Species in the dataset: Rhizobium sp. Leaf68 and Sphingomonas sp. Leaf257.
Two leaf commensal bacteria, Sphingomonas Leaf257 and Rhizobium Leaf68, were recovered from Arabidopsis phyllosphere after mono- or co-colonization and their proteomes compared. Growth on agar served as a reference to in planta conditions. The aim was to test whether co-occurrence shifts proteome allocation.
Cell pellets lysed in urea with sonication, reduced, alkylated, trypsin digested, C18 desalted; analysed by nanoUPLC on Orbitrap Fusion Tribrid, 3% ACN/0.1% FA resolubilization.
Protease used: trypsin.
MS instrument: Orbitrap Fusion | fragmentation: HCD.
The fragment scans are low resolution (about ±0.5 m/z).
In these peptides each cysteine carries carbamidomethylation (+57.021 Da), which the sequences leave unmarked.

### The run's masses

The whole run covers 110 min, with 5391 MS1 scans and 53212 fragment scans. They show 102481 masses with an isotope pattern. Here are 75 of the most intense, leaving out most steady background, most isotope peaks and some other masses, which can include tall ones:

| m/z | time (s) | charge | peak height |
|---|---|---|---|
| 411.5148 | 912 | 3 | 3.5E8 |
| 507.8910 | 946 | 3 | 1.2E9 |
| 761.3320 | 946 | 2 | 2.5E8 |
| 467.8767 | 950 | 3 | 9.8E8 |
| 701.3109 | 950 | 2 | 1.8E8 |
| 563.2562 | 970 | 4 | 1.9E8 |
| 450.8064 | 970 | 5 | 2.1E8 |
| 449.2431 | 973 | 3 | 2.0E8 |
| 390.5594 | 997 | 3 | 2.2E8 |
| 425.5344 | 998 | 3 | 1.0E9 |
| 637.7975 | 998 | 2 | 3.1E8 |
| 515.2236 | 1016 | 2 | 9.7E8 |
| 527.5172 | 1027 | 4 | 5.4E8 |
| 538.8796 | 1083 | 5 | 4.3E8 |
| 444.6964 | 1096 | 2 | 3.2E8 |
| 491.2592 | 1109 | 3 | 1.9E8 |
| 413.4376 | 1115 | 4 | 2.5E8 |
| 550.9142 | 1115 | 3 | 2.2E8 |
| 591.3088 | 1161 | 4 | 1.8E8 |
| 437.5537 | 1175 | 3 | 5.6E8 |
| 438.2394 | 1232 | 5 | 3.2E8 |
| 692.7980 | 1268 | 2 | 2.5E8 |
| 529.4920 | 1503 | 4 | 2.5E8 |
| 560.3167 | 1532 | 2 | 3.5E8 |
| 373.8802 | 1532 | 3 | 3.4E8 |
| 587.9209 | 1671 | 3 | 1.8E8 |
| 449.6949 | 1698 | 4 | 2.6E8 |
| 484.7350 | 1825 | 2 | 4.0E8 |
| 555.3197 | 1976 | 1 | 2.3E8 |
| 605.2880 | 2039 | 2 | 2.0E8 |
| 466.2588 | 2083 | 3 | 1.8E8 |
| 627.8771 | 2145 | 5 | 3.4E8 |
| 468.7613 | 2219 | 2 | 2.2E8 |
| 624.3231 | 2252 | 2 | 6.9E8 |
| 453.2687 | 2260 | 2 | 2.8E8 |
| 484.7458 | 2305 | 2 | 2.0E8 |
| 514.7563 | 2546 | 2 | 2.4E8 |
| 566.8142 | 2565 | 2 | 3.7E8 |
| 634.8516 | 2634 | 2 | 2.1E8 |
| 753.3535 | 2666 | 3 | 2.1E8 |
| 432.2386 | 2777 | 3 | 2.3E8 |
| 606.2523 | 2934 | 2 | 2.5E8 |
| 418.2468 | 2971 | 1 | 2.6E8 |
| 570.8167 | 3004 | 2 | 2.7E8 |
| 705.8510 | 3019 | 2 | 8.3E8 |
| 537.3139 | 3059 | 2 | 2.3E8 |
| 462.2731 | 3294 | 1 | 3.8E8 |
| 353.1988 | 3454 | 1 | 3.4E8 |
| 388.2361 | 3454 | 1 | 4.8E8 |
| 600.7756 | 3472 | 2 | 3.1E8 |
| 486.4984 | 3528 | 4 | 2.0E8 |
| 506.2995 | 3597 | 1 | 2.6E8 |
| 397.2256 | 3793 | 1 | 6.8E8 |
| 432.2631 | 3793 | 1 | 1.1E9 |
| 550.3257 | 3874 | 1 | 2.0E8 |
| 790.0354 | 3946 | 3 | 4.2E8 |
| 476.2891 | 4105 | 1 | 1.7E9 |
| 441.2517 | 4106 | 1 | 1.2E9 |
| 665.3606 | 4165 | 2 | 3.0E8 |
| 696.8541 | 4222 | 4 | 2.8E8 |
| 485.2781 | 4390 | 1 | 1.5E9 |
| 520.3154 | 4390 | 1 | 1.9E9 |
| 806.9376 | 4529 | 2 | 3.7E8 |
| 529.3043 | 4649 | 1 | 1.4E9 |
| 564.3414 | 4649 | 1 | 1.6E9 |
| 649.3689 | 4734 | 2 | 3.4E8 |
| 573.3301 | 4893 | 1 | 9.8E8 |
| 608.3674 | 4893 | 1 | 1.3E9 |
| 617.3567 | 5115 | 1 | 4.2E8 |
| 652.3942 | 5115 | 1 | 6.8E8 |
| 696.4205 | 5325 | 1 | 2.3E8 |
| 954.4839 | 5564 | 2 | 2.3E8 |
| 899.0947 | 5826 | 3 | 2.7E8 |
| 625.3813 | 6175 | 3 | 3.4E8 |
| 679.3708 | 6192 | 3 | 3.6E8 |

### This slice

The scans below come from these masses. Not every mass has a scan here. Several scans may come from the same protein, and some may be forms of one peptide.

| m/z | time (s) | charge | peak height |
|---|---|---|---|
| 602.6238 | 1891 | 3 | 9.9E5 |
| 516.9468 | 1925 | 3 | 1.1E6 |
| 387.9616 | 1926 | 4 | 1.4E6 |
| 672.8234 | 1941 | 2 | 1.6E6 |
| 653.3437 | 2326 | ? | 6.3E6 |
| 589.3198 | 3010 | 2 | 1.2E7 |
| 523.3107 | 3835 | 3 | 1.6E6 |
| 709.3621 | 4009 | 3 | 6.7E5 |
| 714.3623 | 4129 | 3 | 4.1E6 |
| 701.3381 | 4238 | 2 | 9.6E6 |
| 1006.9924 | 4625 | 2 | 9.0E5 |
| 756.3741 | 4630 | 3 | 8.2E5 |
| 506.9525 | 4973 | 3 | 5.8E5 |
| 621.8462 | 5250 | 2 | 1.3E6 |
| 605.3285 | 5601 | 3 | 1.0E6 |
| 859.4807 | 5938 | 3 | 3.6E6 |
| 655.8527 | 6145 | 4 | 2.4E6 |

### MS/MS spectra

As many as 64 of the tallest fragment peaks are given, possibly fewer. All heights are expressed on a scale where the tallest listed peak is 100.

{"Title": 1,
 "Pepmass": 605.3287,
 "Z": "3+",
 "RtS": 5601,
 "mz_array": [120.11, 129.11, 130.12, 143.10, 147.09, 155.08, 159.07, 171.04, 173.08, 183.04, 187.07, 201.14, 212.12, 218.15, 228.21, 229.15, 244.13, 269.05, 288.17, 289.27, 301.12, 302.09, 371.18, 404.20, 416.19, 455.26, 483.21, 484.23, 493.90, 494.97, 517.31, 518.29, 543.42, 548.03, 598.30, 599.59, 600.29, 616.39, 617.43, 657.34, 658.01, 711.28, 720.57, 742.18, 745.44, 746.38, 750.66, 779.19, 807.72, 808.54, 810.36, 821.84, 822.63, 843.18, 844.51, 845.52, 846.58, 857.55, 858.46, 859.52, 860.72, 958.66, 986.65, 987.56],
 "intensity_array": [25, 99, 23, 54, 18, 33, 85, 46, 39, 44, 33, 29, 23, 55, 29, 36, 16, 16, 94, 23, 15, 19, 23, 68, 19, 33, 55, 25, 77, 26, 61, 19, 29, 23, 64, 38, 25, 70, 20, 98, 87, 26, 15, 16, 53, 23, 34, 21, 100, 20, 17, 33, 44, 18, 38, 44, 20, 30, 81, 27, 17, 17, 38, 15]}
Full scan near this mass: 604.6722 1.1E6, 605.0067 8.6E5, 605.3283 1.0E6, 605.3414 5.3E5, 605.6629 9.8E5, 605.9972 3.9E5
Candidate: EAGGWDLVKLEVLGEAK
How sure: almost certain
Fragment ions: y1-H2O (129.11), y1 (147.09), imm(W) (159.07), a2 (173.08), b2 (201.14), y2 (218.15), y4 (404.20), b5-H2O (483.21), y9²⁺ (493.90), y5 (517.31), y5+i (518.29), y10²⁺ (543.42), b11²⁺ or y11²⁺ (600.29), y6 (616.39), y6+i (617.43), y12²⁺ (657.34), b7-H2O (711.28), y7 (745.44), y7+i (746.38), y13²⁺ (750.66), y14²⁺ (779.19), y15²⁺ (807.72), b8-H2O (810.36), y16²⁺ (843.18), y8 (858.46), y8+i (859.52), y9 (986.65), y9+i (987.56)

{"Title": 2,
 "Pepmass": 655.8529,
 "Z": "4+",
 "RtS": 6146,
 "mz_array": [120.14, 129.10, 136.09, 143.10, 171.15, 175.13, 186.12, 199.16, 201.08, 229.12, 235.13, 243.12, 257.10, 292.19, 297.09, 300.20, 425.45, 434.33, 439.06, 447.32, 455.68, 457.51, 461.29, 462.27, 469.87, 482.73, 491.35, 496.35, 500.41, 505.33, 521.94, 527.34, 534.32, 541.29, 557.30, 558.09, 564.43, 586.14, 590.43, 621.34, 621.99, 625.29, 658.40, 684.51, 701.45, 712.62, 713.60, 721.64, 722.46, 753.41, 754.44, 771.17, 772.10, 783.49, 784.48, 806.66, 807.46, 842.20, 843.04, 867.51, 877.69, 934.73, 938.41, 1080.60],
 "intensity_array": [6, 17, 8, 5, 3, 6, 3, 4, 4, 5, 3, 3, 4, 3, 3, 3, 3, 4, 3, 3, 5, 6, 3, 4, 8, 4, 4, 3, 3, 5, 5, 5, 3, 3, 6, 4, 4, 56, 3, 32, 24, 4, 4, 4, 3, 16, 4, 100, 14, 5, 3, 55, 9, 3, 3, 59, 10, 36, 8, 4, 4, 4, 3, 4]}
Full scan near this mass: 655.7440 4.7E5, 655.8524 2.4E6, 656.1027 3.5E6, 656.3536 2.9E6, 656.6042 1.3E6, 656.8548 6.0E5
Candidate: YKDFAQNAAAVEAAGAEIVTVAVRR
How sure: almost certain
Fragment ions: imm(F) (120.14), imm(Y) (136.09), y1 (175.13), b2 (292.19), b8²⁺ (469.87), y11²⁺ (586.14), y12²⁺ (621.34), b5 (625.29), y6 (701.45), y14-H2O²⁺ (712.62), y14²⁺ (721.64), b6 (753.41), y15²⁺ (771.17), y7-NH3 (783.49), y16²⁺ (806.66), y17²⁺ (842.20), b7 (867.51), y18²⁺ (877.69), y19²⁺ (934.73), b8 (938.41), b10 (1080.60)

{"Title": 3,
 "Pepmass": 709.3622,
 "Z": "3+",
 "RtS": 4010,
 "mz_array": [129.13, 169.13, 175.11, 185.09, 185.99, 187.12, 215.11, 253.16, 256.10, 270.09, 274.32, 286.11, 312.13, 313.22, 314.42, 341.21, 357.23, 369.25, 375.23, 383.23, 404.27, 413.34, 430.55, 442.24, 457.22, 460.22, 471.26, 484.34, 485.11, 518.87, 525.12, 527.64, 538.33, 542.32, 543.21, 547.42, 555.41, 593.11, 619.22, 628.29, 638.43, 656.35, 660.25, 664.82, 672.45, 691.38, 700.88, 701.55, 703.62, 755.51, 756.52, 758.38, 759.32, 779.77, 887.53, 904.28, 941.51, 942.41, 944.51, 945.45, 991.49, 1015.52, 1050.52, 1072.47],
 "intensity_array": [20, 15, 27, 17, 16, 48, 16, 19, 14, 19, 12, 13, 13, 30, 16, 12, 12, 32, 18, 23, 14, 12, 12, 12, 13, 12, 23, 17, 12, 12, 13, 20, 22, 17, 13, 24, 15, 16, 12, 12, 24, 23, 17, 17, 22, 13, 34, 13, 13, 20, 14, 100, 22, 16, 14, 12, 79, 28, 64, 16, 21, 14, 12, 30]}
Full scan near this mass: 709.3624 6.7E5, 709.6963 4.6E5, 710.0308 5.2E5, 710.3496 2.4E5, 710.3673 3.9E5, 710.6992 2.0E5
Candidate: IRPGMTVADIGAGEGYYTVR
How sure: almost certain
Fragment ions: y1 (175.11), b2-NH3 (253.16), y2 (274.32), y3-H2O (357.23), y3 (375.23), b9²⁺ (471.26), y4 (538.33), b11-H2O²⁺ (547.42), b5 (555.41), b6 (656.35), prec-H2O³⁺ (703.62), b7 (755.51), y6 (758.38), y6+i (759.32), y7 (887.53), b9 (941.51), b9+i (942.41), y8 (944.51), y8+i (945.45), y9 (1015.52), y10 (1072.47)

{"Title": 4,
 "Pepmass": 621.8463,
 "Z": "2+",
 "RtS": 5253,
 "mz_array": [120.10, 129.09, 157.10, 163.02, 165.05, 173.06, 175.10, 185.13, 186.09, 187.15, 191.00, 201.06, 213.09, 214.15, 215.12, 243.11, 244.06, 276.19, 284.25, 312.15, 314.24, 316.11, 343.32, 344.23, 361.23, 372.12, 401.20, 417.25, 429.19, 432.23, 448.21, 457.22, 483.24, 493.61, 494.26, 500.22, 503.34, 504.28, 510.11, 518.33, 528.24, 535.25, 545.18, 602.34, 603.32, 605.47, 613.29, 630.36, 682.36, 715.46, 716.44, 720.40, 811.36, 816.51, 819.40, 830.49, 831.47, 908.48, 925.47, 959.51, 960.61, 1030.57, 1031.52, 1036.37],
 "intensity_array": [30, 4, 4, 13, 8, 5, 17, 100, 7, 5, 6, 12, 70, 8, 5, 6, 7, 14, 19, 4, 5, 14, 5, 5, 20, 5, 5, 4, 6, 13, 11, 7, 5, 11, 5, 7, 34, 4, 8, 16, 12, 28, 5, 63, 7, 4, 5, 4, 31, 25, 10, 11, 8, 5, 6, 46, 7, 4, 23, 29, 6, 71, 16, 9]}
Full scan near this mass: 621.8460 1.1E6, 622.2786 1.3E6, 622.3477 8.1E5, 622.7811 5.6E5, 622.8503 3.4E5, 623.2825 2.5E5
Candidate: VLAEDIVAAWR
How sure: almost certain
Fragment ions: y1-H2O (157.10), y1 (175.10), a2 (185.13), b2 (213.09), b3 (284.25), y2-NH3 (344.23), y2 (361.23), y3 (432.23), y4 (503.34), y4+i (504.28), b5 (528.24), y5 (602.34), y5+i (603.32), y6 (715.46), y6+i (716.44), b8 (811.36), y7 (830.49), y7+i (831.47), y8 (959.51), y8+i (960.61), y9 (1030.57), y9+i (1031.52)

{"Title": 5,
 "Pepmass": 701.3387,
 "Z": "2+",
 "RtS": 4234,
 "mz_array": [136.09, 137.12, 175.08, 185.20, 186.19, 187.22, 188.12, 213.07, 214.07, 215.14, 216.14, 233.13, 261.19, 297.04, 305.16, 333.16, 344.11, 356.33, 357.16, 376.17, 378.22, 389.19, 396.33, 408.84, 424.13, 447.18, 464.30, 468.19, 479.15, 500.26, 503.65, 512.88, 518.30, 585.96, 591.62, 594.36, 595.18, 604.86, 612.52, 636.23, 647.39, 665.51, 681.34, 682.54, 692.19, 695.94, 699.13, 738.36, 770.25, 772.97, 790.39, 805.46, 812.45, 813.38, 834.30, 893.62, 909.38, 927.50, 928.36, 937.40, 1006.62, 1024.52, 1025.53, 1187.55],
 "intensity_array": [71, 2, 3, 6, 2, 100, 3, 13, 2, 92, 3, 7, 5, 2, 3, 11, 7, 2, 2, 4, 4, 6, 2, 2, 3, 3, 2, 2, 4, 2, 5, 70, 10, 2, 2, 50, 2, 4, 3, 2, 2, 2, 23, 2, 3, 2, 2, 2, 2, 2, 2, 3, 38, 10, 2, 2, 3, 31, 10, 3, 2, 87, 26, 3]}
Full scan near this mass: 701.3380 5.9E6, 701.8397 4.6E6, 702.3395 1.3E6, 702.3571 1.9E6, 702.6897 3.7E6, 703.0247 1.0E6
Candidate: TLYPDMYETLR
How sure: almost certain
Fragment ions: imm(Y) (136.09), y1 (175.08), a2 (187.22), b2 (215.14), b3 (378.22), y3 (389.19), a4 (447.18), y4-H2O (500.26), y8²⁺ (512.88), y4 (518.30), y9²⁺ (594.36), y5 (681.34), y5+i (682.54), y6 (812.45), y6+i (813.38), y7-H2O (909.38), y7 (927.50), y7+i (928.36), y8-H2O (1006.62), y8 (1024.52), y8+i (1025.53), y9 (1187.55)

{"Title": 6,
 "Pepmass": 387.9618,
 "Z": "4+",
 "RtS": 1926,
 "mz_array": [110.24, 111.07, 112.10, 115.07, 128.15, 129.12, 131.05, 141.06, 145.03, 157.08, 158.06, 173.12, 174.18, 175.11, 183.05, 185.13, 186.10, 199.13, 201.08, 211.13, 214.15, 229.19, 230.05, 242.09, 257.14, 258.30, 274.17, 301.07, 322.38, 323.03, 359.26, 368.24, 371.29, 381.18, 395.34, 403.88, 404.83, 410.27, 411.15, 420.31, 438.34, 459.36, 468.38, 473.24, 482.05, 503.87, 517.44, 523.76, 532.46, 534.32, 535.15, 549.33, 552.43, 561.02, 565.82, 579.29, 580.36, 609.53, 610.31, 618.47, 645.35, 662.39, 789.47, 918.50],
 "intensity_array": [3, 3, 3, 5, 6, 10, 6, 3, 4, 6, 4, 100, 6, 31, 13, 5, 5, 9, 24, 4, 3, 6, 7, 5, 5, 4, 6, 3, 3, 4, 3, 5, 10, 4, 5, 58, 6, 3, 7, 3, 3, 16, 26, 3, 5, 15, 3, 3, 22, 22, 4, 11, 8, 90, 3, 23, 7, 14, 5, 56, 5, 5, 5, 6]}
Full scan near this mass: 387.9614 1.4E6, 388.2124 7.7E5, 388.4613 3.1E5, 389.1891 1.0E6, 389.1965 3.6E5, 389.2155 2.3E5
Candidate: SLLDGGAEARPAHVR
How sure: almost certain
Fragment ions: y1-H2O (157.08), a2 (173.12), y1 (175.11), b2-H2O (183.05), b2 (201.08), y2-NH3 (257.14), y2 (274.17), y7²⁺ (403.88), y8²⁺ (468.38), y9²⁺ (503.87), y10²⁺ (532.46), b11²⁺ (534.32), y11²⁺ (561.02), y5 (579.29), y5+i (580.36), y12-H2O²⁺ (609.53), y12²⁺ (618.47)

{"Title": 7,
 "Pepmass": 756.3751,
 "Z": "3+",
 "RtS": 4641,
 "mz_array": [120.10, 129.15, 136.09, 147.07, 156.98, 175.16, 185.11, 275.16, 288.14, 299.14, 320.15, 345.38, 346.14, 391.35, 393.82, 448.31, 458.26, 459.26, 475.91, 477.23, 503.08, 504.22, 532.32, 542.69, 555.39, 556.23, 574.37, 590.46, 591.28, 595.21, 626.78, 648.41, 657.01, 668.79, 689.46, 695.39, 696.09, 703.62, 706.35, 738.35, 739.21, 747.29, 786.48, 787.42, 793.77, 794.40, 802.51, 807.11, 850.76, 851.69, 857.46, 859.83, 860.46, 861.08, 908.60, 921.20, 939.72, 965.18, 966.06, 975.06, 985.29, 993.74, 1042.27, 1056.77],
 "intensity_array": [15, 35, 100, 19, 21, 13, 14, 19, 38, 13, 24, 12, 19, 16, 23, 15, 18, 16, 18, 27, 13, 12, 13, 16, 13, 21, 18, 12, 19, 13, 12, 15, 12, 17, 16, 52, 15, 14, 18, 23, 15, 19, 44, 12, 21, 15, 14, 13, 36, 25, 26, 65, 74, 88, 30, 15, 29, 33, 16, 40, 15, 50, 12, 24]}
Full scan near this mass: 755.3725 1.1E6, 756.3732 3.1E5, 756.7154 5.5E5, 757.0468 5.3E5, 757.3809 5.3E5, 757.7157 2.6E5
Candidate: none found

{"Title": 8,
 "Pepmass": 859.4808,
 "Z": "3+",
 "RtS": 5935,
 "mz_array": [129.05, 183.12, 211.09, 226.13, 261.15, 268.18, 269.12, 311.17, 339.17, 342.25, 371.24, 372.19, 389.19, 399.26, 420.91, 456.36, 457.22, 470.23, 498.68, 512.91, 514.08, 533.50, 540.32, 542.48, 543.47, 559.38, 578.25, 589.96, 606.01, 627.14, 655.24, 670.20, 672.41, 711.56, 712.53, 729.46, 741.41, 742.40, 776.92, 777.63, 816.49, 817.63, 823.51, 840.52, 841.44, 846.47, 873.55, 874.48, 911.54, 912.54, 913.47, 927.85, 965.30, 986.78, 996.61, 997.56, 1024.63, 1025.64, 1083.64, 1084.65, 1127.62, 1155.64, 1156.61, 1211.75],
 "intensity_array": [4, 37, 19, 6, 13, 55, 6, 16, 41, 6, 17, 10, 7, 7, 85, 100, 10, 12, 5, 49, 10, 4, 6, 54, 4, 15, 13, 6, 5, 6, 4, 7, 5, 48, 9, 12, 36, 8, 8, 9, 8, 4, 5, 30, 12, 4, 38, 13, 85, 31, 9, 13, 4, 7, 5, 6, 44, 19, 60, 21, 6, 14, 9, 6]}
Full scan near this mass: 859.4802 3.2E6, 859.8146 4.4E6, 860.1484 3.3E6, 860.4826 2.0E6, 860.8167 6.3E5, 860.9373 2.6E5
Candidate: RLEDVGAVAIMPLGAPIGSGLGIQNK
How sure: almost certain
Fragment ions: y2 (261.15), y3 (389.19), b3 (399.26), b8²⁺ (420.91), b9²⁺ (456.36), b10²⁺ (512.91), y11²⁺ (542.48), y5 (559.38), b11²⁺ or y12²⁺ (578.25), y6 (672.41), y15²⁺ (711.56), y7 (729.46), b7 (741.41), b7+i (742.40), y16²⁺ (776.92), y8 (816.49), y8+i (817.63), b8-NH3 (823.51), b8 (840.52), b8+i (841.44), y9 (873.55), y9+i (874.48), b9 (911.54), b9+i (912.54), a10 (996.61), b10 (1024.63), b10+i (1025.64), y11 (1083.64), y11+i (1084.65), b11 (1155.64), b11+i (1156.61), y13 (1211.75)

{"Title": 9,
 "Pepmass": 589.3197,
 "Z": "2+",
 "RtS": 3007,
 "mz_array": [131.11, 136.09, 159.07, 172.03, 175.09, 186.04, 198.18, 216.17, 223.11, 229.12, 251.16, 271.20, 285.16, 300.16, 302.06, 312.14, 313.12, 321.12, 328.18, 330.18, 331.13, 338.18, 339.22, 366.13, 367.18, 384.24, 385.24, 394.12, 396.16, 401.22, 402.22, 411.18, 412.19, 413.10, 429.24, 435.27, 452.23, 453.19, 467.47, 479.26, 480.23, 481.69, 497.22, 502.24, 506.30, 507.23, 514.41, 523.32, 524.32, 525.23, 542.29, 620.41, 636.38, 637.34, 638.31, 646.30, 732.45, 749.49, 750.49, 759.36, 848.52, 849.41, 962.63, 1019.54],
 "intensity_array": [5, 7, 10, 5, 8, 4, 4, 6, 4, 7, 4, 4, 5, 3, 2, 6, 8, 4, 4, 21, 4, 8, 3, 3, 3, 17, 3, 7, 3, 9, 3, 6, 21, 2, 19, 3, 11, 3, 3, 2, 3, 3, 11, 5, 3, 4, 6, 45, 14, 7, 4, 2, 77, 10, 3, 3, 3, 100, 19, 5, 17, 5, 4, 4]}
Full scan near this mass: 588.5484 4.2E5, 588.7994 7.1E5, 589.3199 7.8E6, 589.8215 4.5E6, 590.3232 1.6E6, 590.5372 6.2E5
Candidate: VLDTLSM(ox)ARR
How sure: less likely
Other contenders: LAEDLRAYAR, less likely
Different peptides fit this precursor.
Fragment ions, assuming the first: y1 (175.09), a3 (300.16), b3 (328.18), y3-H2O (384.24), a4 (401.22), b4-H2O (411.18), b4-NH3 (412.19), b4-NH3+i (413.10), b4 (429.24), b5 (542.29), y5 (636.38), y5+i (637.34), y6-NH3 (732.45), y6 (749.49), y6+i (750.49)

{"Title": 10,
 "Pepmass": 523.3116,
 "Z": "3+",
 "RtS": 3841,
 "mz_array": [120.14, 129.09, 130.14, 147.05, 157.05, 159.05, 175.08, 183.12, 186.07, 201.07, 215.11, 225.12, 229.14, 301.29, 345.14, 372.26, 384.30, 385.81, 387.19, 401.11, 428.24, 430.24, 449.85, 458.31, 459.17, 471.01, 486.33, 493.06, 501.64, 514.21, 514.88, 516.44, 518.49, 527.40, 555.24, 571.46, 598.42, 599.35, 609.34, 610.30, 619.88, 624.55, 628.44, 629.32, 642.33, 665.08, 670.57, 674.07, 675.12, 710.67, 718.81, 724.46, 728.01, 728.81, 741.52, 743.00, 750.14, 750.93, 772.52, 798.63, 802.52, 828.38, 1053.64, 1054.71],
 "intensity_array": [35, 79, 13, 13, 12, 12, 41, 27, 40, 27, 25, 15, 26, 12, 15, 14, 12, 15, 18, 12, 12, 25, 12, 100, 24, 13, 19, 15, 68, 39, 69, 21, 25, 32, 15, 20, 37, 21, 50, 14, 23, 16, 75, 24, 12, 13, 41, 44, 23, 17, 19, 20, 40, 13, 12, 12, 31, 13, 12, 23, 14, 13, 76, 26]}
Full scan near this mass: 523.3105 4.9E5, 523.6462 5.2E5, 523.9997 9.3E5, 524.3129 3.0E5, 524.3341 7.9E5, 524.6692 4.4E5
Candidate: LDTGKPGTGLGLAIVR
How sure: almost certain
Fragment ions: y1 (175.08), a2 (201.07), b2 (229.14), b8²⁺ (385.81), b4 or y3 (387.19), y4 (458.31), y4+i (459.17), b10²⁺ (471.01), y11-H2O²⁺ (518.49), y11²⁺ (527.40), y5 (571.46), y13²⁺ (619.88), y6 (628.44), y6+i (629.32), y14²⁺ (670.57), y7-NH3 (724.46), y15²⁺ (728.01), y7 (741.52), y8 (798.63), y11 (1053.64), y11+i (1054.71)

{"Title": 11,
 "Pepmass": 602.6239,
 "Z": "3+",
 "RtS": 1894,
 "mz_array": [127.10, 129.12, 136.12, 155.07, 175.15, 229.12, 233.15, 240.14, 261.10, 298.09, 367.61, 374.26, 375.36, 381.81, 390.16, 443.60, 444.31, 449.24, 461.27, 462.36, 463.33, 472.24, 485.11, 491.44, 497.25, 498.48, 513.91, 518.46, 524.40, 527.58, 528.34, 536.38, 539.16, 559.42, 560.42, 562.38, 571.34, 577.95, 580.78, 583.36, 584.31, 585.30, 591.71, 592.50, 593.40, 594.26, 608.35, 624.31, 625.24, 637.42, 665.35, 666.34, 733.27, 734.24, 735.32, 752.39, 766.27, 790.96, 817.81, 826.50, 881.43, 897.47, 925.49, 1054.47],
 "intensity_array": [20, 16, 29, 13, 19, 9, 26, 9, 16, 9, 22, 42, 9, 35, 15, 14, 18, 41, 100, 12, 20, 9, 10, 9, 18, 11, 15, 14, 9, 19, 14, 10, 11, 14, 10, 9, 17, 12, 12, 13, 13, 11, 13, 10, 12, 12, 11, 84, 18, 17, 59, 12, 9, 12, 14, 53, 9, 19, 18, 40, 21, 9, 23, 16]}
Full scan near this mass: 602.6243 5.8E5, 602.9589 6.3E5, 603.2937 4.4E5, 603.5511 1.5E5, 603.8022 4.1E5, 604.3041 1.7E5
Candidate: GPADRPAPYEQYSGAAR
How sure: almost certain
Fragment ions: a2 (127.10), imm(Y) (136.12), b2 (155.07), y1 (175.15), y2-NH3 (229.12), y4 (374.26), y4+i (375.36), b8²⁺ (381.81), y5 (461.27), y5+i (462.36), b9²⁺ (463.33), b5 (497.25), y10²⁺ (571.34), b11²⁺ (591.71), b6 (594.26), y6 (624.31), y6+i (625.24), b7 (665.35), b7+i (666.34), y7-NH3 (735.32), y7 (752.39), y14²⁺ (790.96), y15²⁺ (826.50), y8 (881.43), b9 (925.49), b10 (1054.47)

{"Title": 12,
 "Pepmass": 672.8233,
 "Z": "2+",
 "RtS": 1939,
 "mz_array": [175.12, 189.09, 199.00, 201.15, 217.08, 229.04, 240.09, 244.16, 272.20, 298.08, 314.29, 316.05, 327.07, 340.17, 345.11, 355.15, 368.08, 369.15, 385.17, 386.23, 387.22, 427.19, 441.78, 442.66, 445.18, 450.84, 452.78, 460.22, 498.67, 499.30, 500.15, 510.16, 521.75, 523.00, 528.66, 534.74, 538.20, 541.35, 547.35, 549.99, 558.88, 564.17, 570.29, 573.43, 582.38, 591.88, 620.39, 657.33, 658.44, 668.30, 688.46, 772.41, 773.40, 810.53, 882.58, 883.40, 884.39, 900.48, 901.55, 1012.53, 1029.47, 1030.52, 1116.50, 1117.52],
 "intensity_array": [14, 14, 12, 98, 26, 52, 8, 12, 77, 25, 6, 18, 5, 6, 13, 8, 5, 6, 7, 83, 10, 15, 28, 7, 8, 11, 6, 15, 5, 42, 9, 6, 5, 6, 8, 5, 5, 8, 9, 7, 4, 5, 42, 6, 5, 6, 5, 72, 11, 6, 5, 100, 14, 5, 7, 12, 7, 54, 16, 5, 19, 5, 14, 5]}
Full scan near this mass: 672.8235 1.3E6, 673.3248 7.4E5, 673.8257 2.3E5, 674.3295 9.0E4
Candidate: DLSEQDSAINPR
How sure: almost certain
Fragment ions: y1 (175.12), a2 (201.15), b2 (229.04), y2 (272.20), b3-H2O (298.08), b3 (316.05), y3-NH3 (369.15), y3 (386.23), y3+i (387.22), b4-H2O (427.19), y8-H2O²⁺ (441.78), b4 (445.18), y8²⁺ (450.84), y4 (499.30), y4+i (500.15), y10²⁺ (558.88), y5 (570.29), y6 (657.33), y6+i (658.44), y7 (772.41), y7+i (773.40), y8-H2O (882.58), y8-NH3 (883.40), y8-NH3+i (884.39), y8 (900.48), y8+i (901.55), y9-NH3 (1012.53), y9 (1029.47), y9+i (1030.52), y10 (1116.50), y10+i (1117.52)

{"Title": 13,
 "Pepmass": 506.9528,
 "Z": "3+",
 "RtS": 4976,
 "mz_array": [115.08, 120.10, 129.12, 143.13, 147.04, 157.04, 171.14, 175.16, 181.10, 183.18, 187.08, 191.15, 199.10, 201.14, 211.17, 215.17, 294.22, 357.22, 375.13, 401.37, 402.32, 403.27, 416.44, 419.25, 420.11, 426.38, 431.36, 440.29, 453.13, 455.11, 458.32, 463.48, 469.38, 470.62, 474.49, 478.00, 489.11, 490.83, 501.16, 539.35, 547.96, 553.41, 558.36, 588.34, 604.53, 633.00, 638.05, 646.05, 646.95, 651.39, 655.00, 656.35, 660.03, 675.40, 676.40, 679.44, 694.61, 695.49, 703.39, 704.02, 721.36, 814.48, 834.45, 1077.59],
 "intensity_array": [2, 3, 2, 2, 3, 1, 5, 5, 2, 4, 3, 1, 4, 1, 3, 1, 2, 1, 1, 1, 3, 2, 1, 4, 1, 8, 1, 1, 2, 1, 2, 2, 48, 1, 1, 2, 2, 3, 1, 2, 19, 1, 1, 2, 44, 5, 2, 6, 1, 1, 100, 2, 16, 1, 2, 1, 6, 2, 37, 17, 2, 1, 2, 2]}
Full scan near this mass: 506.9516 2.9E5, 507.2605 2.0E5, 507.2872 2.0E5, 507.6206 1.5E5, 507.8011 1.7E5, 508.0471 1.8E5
Candidate: LPTLNELYRPFR
How sure: almost certain
Fragment ions: imm(F) (120.10), y1 (175.16), a2 (183.18), b2 (211.17), y3-NH3 (402.32), y3 (419.25), y3+i (420.11), y6²⁺ (426.38), y11³⁺ (469.38), y7²⁺ (490.83), b5 (539.35), y8²⁺ (547.96), y9²⁺ (604.53), y10-H2O²⁺ (646.05), y10²⁺ (655.00), y11-H2O²⁺ (694.61), y11²⁺ (703.39), y5-NH3 (721.36)

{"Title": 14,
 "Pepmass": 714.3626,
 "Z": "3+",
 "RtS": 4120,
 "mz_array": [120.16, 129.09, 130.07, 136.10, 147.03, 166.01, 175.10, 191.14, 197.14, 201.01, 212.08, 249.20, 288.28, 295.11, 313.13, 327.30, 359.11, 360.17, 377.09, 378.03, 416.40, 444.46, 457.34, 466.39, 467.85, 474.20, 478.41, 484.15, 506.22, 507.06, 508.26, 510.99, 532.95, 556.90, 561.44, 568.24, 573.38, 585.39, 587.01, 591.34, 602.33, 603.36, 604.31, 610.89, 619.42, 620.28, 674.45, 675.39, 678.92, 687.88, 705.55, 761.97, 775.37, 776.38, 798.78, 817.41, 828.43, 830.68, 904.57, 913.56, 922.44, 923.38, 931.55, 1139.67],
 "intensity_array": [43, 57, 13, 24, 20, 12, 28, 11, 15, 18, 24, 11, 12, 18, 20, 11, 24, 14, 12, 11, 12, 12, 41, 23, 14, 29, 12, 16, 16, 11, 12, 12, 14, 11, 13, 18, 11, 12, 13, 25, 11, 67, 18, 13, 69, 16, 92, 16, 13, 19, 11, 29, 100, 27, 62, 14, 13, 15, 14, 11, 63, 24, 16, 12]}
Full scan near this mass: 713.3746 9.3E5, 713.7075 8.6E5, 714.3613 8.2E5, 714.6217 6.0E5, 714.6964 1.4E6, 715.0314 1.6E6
Candidate: KITYLPNTAGCFTAEDAIR
How sure: almost certain
Fragment ions: imm(F) (120.16), imm(Y) (136.10), y1 (175.10), y2 (288.28), y3 (359.11), b8²⁺ (466.39), y4 (474.20), b4 (506.22), b5-NH3 (602.33), y5 (603.36), y5+i (604.31), b5 (619.42), b5+i (620.28), y6 (674.45), y6+i (675.39), y14²⁺ (761.97), y7 (775.37), y7+i (776.38), b8-H2O (913.56), y8 (922.44), y8+i (923.38), b8 (931.55), y10 (1139.67)

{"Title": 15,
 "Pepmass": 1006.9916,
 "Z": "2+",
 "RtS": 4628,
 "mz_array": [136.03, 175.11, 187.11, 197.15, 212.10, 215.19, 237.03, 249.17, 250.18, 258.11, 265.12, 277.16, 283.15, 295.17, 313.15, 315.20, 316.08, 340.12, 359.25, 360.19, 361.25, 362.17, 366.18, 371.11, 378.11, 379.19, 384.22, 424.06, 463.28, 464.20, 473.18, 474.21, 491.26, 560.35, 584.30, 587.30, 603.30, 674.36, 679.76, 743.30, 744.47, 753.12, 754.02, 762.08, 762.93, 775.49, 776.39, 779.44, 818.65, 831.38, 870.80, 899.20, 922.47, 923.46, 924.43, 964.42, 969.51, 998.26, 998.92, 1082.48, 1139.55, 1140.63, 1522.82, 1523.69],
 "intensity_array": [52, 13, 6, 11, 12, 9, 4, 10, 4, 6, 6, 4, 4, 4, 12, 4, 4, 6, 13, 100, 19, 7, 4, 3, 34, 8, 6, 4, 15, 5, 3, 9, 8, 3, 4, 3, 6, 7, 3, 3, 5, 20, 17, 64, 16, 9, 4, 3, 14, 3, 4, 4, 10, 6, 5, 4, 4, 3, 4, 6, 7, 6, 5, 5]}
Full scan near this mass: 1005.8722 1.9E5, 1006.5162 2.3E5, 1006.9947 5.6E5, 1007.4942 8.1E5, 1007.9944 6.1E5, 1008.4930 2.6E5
Relative to scan 14, this peptide measures about 128.10 Da lighter. Shared peaks include that scan's y1, y3, y4, y5, y8, y10 and y14²⁺. Shifted by that mass: that scan's b4 to 378.11 (b3 here), b5 to 491.26 (b4 here).
Candidate: ITYLPNTAGCFTAEDAIR
How sure: almost certain
Fragment ions: imm(Y) (136.03), y1 (175.11), a2 (187.11), b2-H2O (197.15), b2 (215.19), y3 (359.25), b3-H2O (360.19), b3-H2O+i (361.25), b3 (378.11), b3+i (379.19), a4 (463.28), b4-H2O (473.18), y4 (474.21), b4 (491.26), a5 (560.35), y5 (603.30), y14-H2O²⁺ (753.12), y14²⁺ (762.08), y7 or a7 (775.49), y15²⁺ (818.65), y8 (922.47), y8+i (923.46), y9 (1082.48), y10 (1139.55), y10+i (1140.63)

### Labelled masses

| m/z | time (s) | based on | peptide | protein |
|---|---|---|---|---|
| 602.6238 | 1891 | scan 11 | GPADRPAPYEQYSGAAR | TonB-dependent receptor (A0A147IVI7) |
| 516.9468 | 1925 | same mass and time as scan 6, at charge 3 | SLLDGGAEARPAHVR | ATP-binding protein (A0ABU5LQQ9) |
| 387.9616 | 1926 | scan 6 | SLLDGGAEARPAHVR | ATP-binding protein (A0ABU5LQQ9) |
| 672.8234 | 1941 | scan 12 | DLSEQDSAINPR | ATP-binding protein (A0ABU5LQQ9) |
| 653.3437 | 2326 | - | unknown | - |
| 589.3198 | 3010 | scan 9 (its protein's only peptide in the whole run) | VLDTLSM(ox)ARR (only a guess) | dnaQ, if the peptide is right (rests on one peptide) |
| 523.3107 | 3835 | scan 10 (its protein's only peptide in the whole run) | LDTGKPGTGLGLAIVR | histidine kinase (A0ABX1UKH3) (rests on one peptide) |
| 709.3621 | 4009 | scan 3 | IRPGMTVADIGAGEGYYTVR | Ubiquinone biosynthesis methyltransferase UbiE (A0A147JCR3) |
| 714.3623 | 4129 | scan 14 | KITYLPNTAGCFTAEDAIR | thiS |
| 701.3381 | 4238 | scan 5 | TLYPDMYETLR | thiS |
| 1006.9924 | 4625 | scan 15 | ITYLPNTAGCFTAEDAIR | thiS |
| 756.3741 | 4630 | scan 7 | unknown | - |
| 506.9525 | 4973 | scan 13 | LPTLNELYRPFR | TonB-dependent receptor (A0A147IVI7) |
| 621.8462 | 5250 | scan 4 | VLAEDIVAAWR | Ubiquinone biosynthesis methyltransferase UbiE (A0A147JCR3) |
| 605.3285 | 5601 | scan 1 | EAGGWDLVKLEVLGEAK | thiS |
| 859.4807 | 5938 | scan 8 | RLEDVGAVAIMPLGAPIGSGLGIQNK | thiS |
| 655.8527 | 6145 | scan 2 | YKDFAQNAAAVEAAGAEIVTVAVRR | a variant or close relative of thiS |

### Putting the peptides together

- Scans 1, 2, 5, 8, 14 and 15: 6 peptides of Thiazole synthase (thiS, A0A7Y7UQH6, Sphingomonas sanguinis) or of its close relatives.
- Scans 3 and 4: 2 peptides of Ubiquinone biosynthesis methyltransferase UbiE (NS258_01635, A0A147JCR3, Sphingomonas sanguinis). These scans cover residues 81-100 and 111-121 of its 251 residues.
- Scans 6 and 12: 2 peptides of ATP-binding protein (N4G62_09355, A0ABU5LQQ9, Sphingomonas sanguinis). These scans cover residues 156-170 and 184-195 of its 273 residues.
- Scans 11 and 13: 2 peptides of TonB-dependent receptor (SB4_09280, A0A147IVI7, Sphingomonas sanguinis). These scans cover residues 215-231 and 454-465 of its 687 residues.